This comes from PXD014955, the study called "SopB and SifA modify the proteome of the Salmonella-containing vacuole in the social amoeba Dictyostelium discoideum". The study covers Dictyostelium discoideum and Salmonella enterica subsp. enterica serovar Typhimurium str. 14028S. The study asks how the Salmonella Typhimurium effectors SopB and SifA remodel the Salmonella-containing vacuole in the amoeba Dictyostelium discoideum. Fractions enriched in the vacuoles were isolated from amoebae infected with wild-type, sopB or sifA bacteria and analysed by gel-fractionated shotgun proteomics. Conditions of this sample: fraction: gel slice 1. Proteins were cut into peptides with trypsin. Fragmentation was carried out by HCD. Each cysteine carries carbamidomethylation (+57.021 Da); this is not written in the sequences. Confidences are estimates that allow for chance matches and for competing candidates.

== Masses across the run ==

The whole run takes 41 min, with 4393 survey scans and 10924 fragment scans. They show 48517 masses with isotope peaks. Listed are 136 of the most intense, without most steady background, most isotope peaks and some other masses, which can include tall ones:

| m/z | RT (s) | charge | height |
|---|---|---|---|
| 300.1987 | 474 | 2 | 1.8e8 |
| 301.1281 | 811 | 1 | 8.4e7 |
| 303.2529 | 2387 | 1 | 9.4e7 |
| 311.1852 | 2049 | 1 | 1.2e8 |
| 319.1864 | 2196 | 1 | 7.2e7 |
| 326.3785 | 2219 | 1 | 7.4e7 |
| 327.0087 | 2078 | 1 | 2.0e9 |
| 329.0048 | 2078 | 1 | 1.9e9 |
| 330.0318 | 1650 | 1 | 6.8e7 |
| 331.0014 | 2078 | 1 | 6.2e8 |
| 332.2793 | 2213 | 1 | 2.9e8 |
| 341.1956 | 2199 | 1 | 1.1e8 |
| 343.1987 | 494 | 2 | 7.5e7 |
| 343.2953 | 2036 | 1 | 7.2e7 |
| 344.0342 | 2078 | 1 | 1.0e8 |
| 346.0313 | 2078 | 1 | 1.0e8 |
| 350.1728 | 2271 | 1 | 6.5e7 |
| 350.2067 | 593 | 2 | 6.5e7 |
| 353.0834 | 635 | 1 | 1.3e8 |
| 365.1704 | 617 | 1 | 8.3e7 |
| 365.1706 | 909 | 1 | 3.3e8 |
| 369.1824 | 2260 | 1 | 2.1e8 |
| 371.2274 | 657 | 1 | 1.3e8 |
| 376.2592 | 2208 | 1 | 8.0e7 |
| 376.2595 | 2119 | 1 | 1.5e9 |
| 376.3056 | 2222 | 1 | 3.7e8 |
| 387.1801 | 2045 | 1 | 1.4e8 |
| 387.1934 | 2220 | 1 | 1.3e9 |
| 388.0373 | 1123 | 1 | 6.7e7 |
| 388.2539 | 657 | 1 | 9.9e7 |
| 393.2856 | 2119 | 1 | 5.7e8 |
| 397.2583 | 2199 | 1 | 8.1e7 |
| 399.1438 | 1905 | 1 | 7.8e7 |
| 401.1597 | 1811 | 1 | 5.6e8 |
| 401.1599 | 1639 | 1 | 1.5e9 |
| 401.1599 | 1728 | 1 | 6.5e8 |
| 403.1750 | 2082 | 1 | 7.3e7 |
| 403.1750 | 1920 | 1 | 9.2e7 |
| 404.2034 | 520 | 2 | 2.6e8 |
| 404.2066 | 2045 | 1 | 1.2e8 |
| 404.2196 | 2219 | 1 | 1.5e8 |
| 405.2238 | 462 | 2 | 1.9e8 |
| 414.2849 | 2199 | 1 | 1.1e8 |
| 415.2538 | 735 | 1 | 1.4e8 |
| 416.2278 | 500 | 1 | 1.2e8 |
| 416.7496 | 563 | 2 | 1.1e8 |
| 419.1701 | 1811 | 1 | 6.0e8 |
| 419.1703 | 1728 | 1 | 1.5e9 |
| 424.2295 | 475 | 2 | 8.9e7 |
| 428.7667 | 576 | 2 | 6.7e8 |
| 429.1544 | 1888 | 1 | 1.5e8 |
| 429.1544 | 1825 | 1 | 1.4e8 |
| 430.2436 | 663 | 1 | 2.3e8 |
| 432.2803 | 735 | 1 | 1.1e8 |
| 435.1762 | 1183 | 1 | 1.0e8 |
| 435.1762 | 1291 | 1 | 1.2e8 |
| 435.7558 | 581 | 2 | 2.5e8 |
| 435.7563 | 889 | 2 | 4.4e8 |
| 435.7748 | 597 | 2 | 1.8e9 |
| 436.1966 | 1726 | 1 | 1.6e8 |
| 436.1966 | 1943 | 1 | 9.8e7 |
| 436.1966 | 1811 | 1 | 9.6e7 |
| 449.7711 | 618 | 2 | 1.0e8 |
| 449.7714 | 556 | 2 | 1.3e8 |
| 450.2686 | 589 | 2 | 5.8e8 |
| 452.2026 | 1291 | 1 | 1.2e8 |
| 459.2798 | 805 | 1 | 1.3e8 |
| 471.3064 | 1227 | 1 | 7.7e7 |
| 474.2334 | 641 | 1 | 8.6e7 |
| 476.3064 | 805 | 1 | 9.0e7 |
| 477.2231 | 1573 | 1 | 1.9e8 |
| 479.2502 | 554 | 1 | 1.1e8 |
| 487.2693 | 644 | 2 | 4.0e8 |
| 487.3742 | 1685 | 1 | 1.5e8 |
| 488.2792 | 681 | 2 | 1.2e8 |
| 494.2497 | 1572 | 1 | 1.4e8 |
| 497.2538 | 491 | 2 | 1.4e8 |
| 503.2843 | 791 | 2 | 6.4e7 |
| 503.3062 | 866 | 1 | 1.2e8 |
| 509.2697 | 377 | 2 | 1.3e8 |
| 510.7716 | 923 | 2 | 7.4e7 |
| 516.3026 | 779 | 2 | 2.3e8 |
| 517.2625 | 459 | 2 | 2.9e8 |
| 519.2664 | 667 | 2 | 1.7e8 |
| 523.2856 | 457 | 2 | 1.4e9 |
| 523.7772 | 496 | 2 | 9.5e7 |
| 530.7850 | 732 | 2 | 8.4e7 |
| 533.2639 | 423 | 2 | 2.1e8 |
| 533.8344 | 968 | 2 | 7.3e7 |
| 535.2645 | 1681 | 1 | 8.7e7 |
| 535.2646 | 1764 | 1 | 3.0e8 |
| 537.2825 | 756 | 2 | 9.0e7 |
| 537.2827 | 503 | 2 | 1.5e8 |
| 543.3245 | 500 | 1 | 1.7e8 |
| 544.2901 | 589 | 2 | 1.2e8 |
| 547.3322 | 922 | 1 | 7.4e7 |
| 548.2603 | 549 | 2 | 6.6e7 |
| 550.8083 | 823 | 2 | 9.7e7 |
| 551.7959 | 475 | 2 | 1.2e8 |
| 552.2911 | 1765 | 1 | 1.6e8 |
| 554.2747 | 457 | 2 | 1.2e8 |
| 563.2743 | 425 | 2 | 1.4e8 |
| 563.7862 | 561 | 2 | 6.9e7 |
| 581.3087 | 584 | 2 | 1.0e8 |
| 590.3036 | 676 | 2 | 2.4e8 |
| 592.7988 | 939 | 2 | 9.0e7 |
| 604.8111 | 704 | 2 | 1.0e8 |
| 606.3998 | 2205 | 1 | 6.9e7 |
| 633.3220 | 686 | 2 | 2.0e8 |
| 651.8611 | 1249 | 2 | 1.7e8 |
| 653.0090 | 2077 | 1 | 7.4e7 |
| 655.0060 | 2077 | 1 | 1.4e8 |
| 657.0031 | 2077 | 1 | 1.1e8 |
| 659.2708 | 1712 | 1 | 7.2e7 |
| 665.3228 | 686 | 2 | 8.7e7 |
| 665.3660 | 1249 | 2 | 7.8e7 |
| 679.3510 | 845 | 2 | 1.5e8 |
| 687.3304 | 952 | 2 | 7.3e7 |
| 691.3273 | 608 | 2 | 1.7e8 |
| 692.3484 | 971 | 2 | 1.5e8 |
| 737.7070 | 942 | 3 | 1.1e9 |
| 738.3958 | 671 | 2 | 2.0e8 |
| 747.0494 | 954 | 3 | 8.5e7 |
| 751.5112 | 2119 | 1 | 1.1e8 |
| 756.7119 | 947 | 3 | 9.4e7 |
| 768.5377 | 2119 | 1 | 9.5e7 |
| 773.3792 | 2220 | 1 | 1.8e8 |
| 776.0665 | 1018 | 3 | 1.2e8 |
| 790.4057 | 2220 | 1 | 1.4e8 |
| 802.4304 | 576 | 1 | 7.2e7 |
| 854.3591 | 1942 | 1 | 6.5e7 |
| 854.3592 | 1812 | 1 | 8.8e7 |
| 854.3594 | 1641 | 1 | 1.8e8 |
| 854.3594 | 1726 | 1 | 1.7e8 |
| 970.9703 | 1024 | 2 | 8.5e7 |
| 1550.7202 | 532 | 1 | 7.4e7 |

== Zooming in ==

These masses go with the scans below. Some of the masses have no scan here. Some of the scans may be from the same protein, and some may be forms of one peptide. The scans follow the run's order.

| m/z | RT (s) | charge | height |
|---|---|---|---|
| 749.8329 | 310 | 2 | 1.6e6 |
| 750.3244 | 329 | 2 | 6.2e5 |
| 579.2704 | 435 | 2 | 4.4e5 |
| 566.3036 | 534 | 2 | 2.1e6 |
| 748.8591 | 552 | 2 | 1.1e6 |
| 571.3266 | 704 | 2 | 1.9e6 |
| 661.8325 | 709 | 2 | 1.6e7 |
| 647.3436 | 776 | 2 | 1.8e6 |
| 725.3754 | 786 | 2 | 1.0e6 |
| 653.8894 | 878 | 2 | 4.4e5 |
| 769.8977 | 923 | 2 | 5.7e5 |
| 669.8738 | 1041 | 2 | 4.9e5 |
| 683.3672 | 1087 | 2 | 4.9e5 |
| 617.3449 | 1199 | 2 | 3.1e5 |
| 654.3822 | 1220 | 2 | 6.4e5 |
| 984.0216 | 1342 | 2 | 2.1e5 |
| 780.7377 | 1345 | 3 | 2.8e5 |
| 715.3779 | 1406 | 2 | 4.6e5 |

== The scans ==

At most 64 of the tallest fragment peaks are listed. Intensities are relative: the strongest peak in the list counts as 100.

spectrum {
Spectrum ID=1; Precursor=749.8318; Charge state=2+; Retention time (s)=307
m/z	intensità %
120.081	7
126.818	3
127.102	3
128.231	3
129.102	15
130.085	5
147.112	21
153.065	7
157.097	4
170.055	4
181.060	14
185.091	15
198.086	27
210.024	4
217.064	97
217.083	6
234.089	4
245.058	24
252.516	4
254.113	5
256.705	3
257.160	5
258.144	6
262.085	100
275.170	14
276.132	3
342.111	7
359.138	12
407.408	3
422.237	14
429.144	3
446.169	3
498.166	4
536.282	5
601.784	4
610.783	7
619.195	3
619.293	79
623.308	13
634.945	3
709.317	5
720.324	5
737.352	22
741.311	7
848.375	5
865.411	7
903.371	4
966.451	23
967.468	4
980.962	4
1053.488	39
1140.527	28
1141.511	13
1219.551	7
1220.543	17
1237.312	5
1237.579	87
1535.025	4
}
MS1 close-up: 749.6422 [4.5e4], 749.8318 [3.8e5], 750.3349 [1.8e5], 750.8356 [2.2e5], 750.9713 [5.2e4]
Top candidate: M[+15.9949]NPSSTQNSNFQK [confident]
Source protein: Uncharacterized protein (DDB_G0270256, Q55C26)
What each peak is: imm(F) 120.081, y1-H2O 129.102, y1-NH3 130.085, y1 147.112, internal PS-CO 157.097, internal PS 185.091, b2-CH4SO 198.086, a2 234.089, b2-NH3 245.058, y2-H2O 257.160, y2-NH3 258.144, b2 262.085, y2 275.170, internal FQ 276.132, b3-NH3 342.111, b3 359.138, y3 422.237, b4-NH3 429.144, b4 446.169, y4 536.282, y11-NH3^2 610.783, y11^2 619.293, y5 623.308, y6-NH3 720.324, y6 737.352, precursor-NH3^2 741.311, y7 865.411, y8 966.451, y9 1053.488, y10 1140.527, y11-NH3 1220.543, y11 1237.579

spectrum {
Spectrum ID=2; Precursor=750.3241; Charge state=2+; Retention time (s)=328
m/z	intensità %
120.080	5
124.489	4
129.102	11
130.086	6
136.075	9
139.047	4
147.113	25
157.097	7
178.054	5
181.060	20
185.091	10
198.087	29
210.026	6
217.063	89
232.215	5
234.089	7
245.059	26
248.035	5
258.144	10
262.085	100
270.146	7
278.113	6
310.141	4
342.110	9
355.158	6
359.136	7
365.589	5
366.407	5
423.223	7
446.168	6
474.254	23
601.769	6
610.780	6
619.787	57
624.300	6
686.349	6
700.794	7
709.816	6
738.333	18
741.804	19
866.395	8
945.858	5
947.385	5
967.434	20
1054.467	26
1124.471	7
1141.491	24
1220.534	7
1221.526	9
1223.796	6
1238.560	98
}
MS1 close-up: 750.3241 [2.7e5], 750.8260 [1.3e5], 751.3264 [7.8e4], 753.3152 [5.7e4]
Relative to scan 1, the neutral mass is about 0.98 Da heavier. Recurring here: that scan's b2, b3, b4 and y1. Moved by the same mass: that scan's y3 to 423.223, y5 to 624.300, y6 to 738.333, y7 to 866.395, y8 to 967.434.
Top candidate: M[+15.9949]NPSSTQNSNFQ[+0.9840]K [probable]
Source protein: Uncharacterized protein (DDB_G0270256, Q55C26)
What each peak is: imm(F) 120.080, y1-H2O 129.102, y1-NH3 130.086, y1 147.113, internal PS-CO 157.097, internal PS 185.091, b2-CH4SO 198.087, a2 234.089, b2-NH3 245.059, y2-H2O 258.144, b2 262.085, b3-NH3 342.110, b3 359.136, y3 423.223, b4 446.168, y11-H2O^2 610.780, y11^2 619.787, y5 624.300, y6 738.333, precursor-NH3^2 741.804, y7 866.395, y8 967.434, y9 1054.467, y10-NH3 1124.471, y10 1141.491, y11-H2O 1220.534, y11-NH3 1221.526, y11 1238.560

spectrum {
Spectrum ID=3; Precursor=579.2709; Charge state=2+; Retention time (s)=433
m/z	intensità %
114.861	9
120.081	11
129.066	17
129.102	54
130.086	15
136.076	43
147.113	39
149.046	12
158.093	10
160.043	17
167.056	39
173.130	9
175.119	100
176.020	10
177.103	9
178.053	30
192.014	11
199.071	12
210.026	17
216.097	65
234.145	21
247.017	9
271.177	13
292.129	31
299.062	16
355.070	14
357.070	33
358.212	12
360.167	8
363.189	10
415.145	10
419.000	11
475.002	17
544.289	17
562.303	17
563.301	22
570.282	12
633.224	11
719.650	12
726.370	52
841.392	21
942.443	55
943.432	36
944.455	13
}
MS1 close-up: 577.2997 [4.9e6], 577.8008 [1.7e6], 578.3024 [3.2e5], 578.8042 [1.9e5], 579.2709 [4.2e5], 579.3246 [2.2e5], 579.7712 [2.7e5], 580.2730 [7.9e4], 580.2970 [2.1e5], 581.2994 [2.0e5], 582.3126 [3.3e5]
Top candidate: TNTDYSLESK [confident]
Source protein: Uncharacterized protein (DDB_G0267496, Q55GV6)
What each peak is: y1-H2O 129.102, y1-NH3 130.086, imm(Y) 136.076, y1 147.113, b2-NH3 199.071, b2 216.097, y2 234.145, y3 363.189, b4-NH3 415.145, y5 563.301, y6 726.370, y7 841.392, y8 942.443

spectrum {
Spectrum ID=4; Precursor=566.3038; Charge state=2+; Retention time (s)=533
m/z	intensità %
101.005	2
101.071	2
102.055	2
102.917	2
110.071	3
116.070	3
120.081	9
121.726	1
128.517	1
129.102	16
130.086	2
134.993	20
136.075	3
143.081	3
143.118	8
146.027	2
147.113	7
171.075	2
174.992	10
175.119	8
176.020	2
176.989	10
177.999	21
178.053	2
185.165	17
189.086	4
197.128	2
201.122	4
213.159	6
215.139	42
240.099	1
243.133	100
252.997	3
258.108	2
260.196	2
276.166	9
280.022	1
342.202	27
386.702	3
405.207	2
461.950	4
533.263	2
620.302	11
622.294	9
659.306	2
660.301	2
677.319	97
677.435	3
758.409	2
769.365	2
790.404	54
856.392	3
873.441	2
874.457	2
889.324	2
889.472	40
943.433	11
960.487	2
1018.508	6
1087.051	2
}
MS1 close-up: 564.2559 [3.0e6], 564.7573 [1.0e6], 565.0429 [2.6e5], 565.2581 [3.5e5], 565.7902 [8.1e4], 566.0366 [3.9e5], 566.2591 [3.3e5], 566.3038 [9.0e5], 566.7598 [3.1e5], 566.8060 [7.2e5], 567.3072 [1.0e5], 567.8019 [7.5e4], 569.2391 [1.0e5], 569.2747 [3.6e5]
Top candidate: LEVIGSQETR [confident]
Source protein: AP-2 complex subunit mu (apm2, P54672)
What each peak is: imm(Q) 101.071, imm(E) 102.055, y1 175.119, internal VI-CO 185.165, internal VI 213.159, a2 215.139, internal QE-H2O 240.099, b2 243.133, internal QE 258.108, y2 276.166, b3 342.202, y7-H2O^2 386.702, y3 405.207, y4 533.263, y5 620.302, y6-H2O 659.306, y6 677.319, y7 790.404, y8 889.472, y9 1018.508
Probable co-eluting peptide: STSSFSCLSR, charge 2, m/z 566.26; its peaks: b2 189.086, y5 622.294, y6 769.365, y7 856.392, y8 943.433

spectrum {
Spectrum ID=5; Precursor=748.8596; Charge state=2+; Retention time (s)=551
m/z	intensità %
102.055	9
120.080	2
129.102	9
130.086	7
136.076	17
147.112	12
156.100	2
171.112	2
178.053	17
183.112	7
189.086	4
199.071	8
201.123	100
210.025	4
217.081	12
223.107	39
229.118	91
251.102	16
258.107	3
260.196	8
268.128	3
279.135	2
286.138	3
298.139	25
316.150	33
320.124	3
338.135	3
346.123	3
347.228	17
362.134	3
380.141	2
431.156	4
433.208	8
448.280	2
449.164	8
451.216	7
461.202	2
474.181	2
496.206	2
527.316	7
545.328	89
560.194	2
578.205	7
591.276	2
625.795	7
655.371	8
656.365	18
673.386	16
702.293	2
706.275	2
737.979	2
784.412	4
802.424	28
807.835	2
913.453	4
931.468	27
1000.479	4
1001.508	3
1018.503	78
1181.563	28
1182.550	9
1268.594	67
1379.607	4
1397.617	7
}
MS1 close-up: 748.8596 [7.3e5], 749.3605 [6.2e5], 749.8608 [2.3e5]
Top candidate: VESYSEEQPTSLK [confident]
Source protein: Dolichyl-diphosphooligosaccharide--protein glycosyltransferase subunit 1 (ost1, Q54C27)
What each peak is: imm(E) 102.055, y1-H2O 129.102, y1-NH3 130.086, imm(Y) 136.076, y1 147.112, internal TS 189.086, internal ES-H2O 199.071, a2 201.123, internal ES 217.081, internal SY-CO 223.107, b2 229.118, internal SY 251.102, internal EQ 258.107, y2 260.196, internal PTS-H2O 268.128, internal PTS 286.138, b3-H2O 298.139, b3 316.150, internal SYS-H2O 320.124, internal SYS 338.135, internal SEE 346.123, y3 347.228, internal ESY-H2O 362.134, internal ESY 380.141, y4 448.280, b4-H2O 461.202, internal SEEQ 474.181, y5-H2O 527.316, y5 545.328, y11-H2O^2 625.795, y6-H2O 655.371, y6-NH3 656.365, y6 673.386, y7-H2O 784.412, y7 802.424, y8-H2O 913.453, y8 931.468, y9 1018.503, y10 1181.563, y11 1268.594

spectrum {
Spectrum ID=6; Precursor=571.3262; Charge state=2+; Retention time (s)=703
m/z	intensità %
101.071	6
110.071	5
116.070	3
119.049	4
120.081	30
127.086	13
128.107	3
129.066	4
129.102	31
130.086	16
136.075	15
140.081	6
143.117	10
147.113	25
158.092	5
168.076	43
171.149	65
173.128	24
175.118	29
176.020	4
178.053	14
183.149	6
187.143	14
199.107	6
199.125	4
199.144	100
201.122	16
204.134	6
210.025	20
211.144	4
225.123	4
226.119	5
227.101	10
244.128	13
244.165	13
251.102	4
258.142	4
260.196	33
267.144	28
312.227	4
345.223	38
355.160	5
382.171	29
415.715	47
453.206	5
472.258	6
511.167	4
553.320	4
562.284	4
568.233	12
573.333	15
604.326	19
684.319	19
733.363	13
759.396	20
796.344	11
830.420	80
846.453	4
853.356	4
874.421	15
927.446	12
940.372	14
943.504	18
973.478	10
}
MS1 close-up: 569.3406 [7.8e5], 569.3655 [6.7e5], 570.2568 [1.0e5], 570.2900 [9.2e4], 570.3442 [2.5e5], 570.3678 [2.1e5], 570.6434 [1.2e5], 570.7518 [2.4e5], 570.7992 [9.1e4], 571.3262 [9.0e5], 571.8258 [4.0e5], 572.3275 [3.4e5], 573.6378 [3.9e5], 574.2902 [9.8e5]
Top candidate: VVLPEGATDIK [confident]
Source protein: Dolichyl-diphosphooligosaccharide--protein glycosyltransferase subunit 1 (ost1, Q54C27)
What each peak is: internal GA-CO 101.071, internal GA 129.066, y1-H2O 129.102, y1-NH3 130.086, y1 147.113, a2 171.149, internal LP-CO 183.149, internal PE-CO 199.107, b2 199.144, internal LP 211.144, internal PE 227.101, y2 260.196, b3 312.227, internal PEGA 355.160, y8^2 415.715, y9^2 472.258, y6 604.326, y7 733.363, y8 830.420, y9 943.504

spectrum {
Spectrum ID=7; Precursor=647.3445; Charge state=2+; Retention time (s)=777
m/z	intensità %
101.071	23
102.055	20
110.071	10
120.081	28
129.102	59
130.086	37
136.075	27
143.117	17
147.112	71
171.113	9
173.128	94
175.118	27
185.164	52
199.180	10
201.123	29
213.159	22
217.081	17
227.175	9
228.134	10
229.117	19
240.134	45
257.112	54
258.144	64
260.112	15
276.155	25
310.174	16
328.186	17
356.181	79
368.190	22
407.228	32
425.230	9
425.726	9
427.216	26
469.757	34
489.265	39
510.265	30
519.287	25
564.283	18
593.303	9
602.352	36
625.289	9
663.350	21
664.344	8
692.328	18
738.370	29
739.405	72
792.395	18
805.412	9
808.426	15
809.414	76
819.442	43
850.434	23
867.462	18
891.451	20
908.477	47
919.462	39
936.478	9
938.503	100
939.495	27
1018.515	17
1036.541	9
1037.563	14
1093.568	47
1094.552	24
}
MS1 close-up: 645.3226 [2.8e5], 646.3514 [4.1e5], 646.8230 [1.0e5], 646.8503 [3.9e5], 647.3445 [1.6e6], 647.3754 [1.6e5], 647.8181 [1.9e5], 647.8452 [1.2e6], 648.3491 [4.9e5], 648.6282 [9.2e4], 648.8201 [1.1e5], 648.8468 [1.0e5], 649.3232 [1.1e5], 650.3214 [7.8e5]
Top candidate: SLGGAVAIDTAYR [confident]
Source protein: AB hydrolase-1 domain-containing protein (DDB_G0289671, Q54H73)
What each peak is: imm(Y) 136.075, a2 173.128, y1 175.118, b2 201.123, internal LGG 228.134, b3-H2O 240.134, b3 258.144, b5-H2O 368.190, y4 510.265, y5 625.289, y6 738.370, y7-NH3 792.395, y7 809.414, b10-H2O 867.462, y8-NH3 891.451, y8 908.477, y10 1036.541, y11 1093.568

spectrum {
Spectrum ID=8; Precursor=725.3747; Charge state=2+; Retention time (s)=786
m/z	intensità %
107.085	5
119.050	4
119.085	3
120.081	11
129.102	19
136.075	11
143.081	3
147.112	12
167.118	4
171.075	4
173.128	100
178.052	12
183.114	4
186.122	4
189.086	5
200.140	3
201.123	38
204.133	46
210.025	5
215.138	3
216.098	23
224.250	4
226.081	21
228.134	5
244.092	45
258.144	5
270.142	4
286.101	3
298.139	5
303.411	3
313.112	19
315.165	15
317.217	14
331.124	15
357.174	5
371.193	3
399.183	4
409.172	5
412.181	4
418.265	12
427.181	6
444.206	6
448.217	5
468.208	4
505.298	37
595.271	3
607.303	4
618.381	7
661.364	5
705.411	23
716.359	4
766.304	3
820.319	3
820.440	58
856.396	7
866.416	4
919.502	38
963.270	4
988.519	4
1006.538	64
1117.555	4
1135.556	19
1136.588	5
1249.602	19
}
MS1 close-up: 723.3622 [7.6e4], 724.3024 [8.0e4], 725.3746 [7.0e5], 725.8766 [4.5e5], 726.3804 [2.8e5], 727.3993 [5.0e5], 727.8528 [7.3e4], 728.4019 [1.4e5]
Top candidate: SLNESVDSISTIGK [confident]
Source protein: Uncharacterized protein (DDB_G0268996, Q55EQ8)
What each peak is: y1-H2O 129.102, y1 147.112, internal ST-H2O 171.075, a2 173.128, b2-H2O 183.114, y2-H2O 186.122, internal ST 189.086, internal LN-CO 200.140, b2 201.123, y2 204.133, internal TI 215.138, internal NE-CO 216.098, internal NE-H2O 226.081, internal LN 228.134, internal NE 244.092, b3-NH3 298.139, internal NES-H2O 313.112, b3 315.165, y3 317.217, internal NES 331.124, internal LNE 357.174, y4 418.265, b4-NH3 427.181, b4 444.206, y5 505.298, y6 618.381, y7 705.411, y8 820.440, y9 919.502, y10-H2O 988.519, y10 1006.538

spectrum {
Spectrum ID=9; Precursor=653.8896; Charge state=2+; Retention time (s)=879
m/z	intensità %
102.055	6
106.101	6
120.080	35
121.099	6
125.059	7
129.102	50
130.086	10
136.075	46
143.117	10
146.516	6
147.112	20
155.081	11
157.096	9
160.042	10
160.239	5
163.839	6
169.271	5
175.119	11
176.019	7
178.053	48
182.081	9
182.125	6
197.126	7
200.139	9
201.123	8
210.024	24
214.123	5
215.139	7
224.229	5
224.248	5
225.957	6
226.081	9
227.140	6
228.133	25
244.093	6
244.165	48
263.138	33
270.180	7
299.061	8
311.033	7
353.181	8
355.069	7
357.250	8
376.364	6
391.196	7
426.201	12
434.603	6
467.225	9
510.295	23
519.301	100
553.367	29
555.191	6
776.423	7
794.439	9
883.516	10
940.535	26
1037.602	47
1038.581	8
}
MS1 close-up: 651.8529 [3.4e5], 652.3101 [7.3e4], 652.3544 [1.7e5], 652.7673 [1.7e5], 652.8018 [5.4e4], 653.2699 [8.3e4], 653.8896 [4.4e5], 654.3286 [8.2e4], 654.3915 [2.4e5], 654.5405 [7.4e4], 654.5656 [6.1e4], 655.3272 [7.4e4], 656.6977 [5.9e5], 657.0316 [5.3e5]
Top candidate: GVIPGGSSVPVLPK [confident]
Source protein: NADH dehydrogenase [ubiquinone] flavoprotein 1, mitochondrial (ndufv1, Q54I90)
What each peak is: a2 129.102, y1-NH3 130.086, y1 147.112, internal PG 155.081, b2 157.096, internal VP 197.126, y2-NH3 227.140, y2 244.165, b3 270.180, y3 357.250, y11-H2O^2 510.295, y11^2 519.301, y5 553.367, y9 883.516, y10 940.535, y11 1037.602

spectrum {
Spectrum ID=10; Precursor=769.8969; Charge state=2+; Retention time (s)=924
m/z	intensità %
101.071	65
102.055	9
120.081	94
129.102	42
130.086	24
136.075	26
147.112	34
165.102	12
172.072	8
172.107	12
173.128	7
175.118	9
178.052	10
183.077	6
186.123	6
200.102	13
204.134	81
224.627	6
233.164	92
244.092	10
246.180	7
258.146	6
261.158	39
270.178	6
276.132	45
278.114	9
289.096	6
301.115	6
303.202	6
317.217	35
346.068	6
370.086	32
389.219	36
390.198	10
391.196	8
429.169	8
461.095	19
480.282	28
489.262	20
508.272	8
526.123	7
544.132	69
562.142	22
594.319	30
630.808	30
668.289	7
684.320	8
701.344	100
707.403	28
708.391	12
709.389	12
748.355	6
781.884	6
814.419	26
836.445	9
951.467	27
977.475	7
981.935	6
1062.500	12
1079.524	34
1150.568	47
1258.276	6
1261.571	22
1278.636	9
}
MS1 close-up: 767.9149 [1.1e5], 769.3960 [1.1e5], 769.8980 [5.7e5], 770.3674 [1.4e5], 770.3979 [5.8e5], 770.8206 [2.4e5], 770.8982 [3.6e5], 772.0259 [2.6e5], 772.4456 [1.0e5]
Top candidate: IFQAQDEINYLGK [confident]
Source protein: Uncharacterized protein (DDB_G0290381, Q54G62)
What each peak is: imm(Q) 101.071, imm(E) 102.055, imm(F) 120.081, y1-H2O 129.102, y1-NH3 130.086, imm(Y) 136.075, y1 147.112, internal QA-CO 172.107, y2-H2O 186.123, internal QA 200.102, y2 204.134, a2 233.164, internal QD 244.092, b2 261.158, internal FQ 276.132, internal NY 278.114, y3 317.217, b3 389.219, internal INY 391.196, y4 480.282, y5 594.319, y11-H2O^2 630.808, y6 707.403, y7 836.445, y8 951.467, y9-NH3 1062.500, y9 1079.524, y10 1150.568, y11 1278.636

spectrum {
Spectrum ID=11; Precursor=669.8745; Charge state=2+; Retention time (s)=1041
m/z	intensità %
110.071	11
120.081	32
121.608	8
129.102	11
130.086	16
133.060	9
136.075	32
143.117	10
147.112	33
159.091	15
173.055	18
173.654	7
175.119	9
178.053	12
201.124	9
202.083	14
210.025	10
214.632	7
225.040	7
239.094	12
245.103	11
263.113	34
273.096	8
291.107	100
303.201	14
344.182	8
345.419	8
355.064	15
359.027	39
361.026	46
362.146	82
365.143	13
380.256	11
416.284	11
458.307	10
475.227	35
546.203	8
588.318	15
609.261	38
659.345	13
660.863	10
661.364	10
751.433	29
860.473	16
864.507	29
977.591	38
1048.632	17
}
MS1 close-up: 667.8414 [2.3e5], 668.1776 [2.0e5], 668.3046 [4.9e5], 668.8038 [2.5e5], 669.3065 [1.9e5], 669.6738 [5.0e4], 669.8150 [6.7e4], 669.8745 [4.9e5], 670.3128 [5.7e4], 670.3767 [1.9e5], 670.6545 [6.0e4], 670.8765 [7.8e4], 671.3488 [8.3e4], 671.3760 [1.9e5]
Top candidate: [+42.0106]-VFWITRRYR [possible]
Source protein: Putative hydroxymethyltransferase (hmt_1, A0A379VYB3, Salmonella enterica), if the peptide is right
What each peak is: imm(F) 120.081, imm(Y) 136.075, imm(W) 159.091, y1 175.119, b4 588.318, precursor-H2O^2 660.863, precursor-NH3^2 661.364, y5 751.433

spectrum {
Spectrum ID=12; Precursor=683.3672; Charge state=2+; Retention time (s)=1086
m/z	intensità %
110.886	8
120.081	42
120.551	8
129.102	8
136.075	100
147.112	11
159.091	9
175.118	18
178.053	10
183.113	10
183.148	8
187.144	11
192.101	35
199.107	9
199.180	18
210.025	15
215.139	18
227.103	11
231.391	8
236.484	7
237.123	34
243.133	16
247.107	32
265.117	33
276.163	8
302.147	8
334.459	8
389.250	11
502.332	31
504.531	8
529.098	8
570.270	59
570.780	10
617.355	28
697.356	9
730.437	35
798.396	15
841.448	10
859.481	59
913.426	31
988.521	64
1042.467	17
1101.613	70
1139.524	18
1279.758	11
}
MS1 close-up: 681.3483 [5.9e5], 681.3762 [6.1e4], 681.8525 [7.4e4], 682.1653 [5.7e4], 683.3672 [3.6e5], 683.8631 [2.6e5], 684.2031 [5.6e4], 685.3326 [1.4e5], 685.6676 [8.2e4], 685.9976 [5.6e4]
Top candidate: YTLEELDIITR [confident]
Source protein: Uncharacterized protein (DDB_G0271358, Q55BH7)
What each peak is: imm(Y) 136.075, y1 175.118, internal TL-CO 187.144, internal TL 215.139, a2 237.123, internal LE 243.133, b2-H2O 247.107, b2 265.117, y2 276.163, y3 389.250, y4 502.332, y5 617.355, y6 730.437, y7 859.481, y8 988.521, y9 1101.613

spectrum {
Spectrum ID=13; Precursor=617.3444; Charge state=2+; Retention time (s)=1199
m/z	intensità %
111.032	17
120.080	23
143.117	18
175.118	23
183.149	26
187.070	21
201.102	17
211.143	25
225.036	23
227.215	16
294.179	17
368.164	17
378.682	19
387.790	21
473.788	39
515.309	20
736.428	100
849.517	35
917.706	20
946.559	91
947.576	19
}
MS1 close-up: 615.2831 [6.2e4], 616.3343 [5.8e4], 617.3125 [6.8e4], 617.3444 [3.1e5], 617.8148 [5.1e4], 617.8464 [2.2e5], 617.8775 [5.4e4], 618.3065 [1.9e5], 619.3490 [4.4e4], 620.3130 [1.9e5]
Top candidate: ADTPLTLFLSR [probable]
Source protein: Integrator complex subunit 1 homolog (ints1, Q54NC8)
What each peak is: imm(F) 120.080, y1 175.118, internal PL-CO 183.149, b2 187.070, internal PL 211.143, y8^2 473.788, y9-H2O^2 515.309, y6 736.428, y7 849.517, y8 946.559

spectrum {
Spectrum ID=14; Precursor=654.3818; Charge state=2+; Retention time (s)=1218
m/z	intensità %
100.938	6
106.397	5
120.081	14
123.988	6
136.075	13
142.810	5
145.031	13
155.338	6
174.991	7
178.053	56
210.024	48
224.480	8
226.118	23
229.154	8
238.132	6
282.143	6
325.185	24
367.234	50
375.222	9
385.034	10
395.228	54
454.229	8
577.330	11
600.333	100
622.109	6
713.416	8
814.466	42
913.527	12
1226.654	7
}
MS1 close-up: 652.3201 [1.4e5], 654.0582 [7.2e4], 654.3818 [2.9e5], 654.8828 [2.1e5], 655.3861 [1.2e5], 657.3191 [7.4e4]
Top candidate: [-17.0265]-QGLLVTIPQVEK [confident]
Source protein: Uncharacterized protein (DDB_G0267496, Q55GV6)
What each peak is: internal PQ 226.118, b3 282.143, internal PQV 325.185, a4 367.234, y3 375.222, b4 395.228, internal PQVE 454.229, b6-H2O 577.330, y5 600.333, y6 713.416, y7 814.466, y8 913.527

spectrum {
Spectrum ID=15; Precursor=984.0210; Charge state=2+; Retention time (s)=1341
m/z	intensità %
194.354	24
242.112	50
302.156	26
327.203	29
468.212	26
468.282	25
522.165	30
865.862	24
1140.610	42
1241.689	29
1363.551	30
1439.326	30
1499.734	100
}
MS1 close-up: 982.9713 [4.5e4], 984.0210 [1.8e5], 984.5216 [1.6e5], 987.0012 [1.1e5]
Top candidate: SGPLIEETPLTFSSFLTK [possible]
Source protein: RNA recognition motif-containing protein RRM (DDB_G0286611, B0G157), if the peptide is right
What each peak is: b3 242.112, b5 468.282, y10 1140.610, y11 1241.689, y13 1499.734

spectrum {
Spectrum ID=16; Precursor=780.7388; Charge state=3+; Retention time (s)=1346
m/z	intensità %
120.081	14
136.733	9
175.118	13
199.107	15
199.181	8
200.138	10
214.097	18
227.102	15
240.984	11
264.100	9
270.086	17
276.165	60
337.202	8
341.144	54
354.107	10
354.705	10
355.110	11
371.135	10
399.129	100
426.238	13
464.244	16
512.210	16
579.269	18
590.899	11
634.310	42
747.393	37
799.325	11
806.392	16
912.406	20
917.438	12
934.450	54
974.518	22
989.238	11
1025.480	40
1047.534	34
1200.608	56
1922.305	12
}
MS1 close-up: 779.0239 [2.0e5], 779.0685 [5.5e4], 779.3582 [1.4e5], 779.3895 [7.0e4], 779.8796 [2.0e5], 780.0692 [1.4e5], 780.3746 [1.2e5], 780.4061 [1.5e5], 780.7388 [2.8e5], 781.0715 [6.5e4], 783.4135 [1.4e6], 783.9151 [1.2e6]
Top candidate: EPVDPTCILIPENIISGVDTR via the M+2 peak [confident]
Source protein: RNA recognition motif-containing protein RRM (DDB_G0286611, B0G157)
What each peak is: y1 175.118, a2 199.107, b2 227.102, y2 276.165, internal PEN 341.144, y6 634.310, y7 747.393, b7 799.325, b8 912.406, y9 974.518, b9 1025.480, y19-H2O^2 1047.534, y11 1200.608

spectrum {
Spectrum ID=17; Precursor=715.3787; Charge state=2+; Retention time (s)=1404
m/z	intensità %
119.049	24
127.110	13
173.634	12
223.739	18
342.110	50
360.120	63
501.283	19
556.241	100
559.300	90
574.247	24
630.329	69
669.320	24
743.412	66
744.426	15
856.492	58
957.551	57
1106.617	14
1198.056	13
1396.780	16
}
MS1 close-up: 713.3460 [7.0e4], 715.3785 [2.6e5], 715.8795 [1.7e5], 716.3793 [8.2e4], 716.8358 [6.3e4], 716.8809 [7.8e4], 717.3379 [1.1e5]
Top candidate: [-17.0265]-QTM[+15.9949]LTLLAPWTR [confident]
Source protein: Uncharacterized protein (DDB_G0267496, Q55GV6)
What each peak is: b3-H2O 342.110, b3 360.120, b5-H2O 556.241, y4 559.300, b5 574.247, y5 630.329, b6-H2O 669.320, y6 743.412, y7 856.492, y8 957.551

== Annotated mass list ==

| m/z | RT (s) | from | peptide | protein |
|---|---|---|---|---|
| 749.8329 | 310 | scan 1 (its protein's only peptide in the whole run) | M[+15.9949]NPSSTQNSNFQK | Uncharacterized protein (Q55C26) (rests on one peptide) |
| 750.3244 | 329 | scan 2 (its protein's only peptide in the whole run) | M[+15.9949]NPSSTQNSNFQ[+0.9840]K | Uncharacterized protein (Q55C26) (rests on one peptide) |
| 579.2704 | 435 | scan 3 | TNTDYSLESK | Uncharacterized protein (Q55GV6) |
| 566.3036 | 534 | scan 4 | LEVIGSQETR | apm2 |
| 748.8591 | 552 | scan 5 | VESYSEEQPTSLK | ost1 |
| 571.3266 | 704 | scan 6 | VVLPEGATDIK | ost1 |
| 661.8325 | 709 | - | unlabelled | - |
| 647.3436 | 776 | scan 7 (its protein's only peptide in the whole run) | SLGGAVAIDTAYR | AB hydrolase-1 domain-containing protein (Q54H73) (rests on one peptide) |
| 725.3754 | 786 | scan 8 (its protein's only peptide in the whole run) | SLNESVDSISTIGK | Uncharacterized protein (Q55EQ8) (rests on one peptide) |
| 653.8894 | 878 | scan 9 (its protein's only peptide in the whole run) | GVIPGGSSVPVLPK | ndufv1 (rests on one peptide) |
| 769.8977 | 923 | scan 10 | IFQAQDEINYLGK | Uncharacterized protein (Q54G62) |
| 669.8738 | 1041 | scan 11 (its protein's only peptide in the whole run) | [+42.0106]-VFWITRRYR (only a guess) | Putative hydroxymethyltransferase (A0A379VYB3), if the peptide is right (rests on one peptide) |
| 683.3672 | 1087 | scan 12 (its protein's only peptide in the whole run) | YTLEELDIITR | Uncharacterized protein (Q55BH7) (rests on one peptide) |
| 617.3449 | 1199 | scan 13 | ADTPLTLFLSR | ints1 |
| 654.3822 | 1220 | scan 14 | [-17.0265]-QGLLVTIPQVEK | Uncharacterized protein (Q55GV6) |
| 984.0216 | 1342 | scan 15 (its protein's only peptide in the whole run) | SGPLIEETPLTFSSFLTK (uncertain) | RNA recognition motif-containing protein RRM (B0G157), if the peptide is right (rests on one peptide) |
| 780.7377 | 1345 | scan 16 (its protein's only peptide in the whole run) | EPVDPTCILIPENIISGVDTR via the M+2 peak | RNA recognition motif-containing protein RRM (B0G157) (rests on one peptide) |
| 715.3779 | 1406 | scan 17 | [-17.0265]-QTM[+15.9949]LTLLAPWTR | Uncharacterized protein (Q55GV6) |

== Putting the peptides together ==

- Scans 3, 14 and 17: 3 peptides of Uncharacterized protein (DDB_G0267496, Q55GV6). These scans cover residues 60-71, 624-633 and 1303-1314 of its 2278 residues.
- Scans 5 and 6: 2 peptides of Dolichyl-diphosphooligosaccharide--protein glycosyltransferase subunit 1 (ost1, Q54C27). These scans cover residues 173-185 and 364-374 of its 460 residues.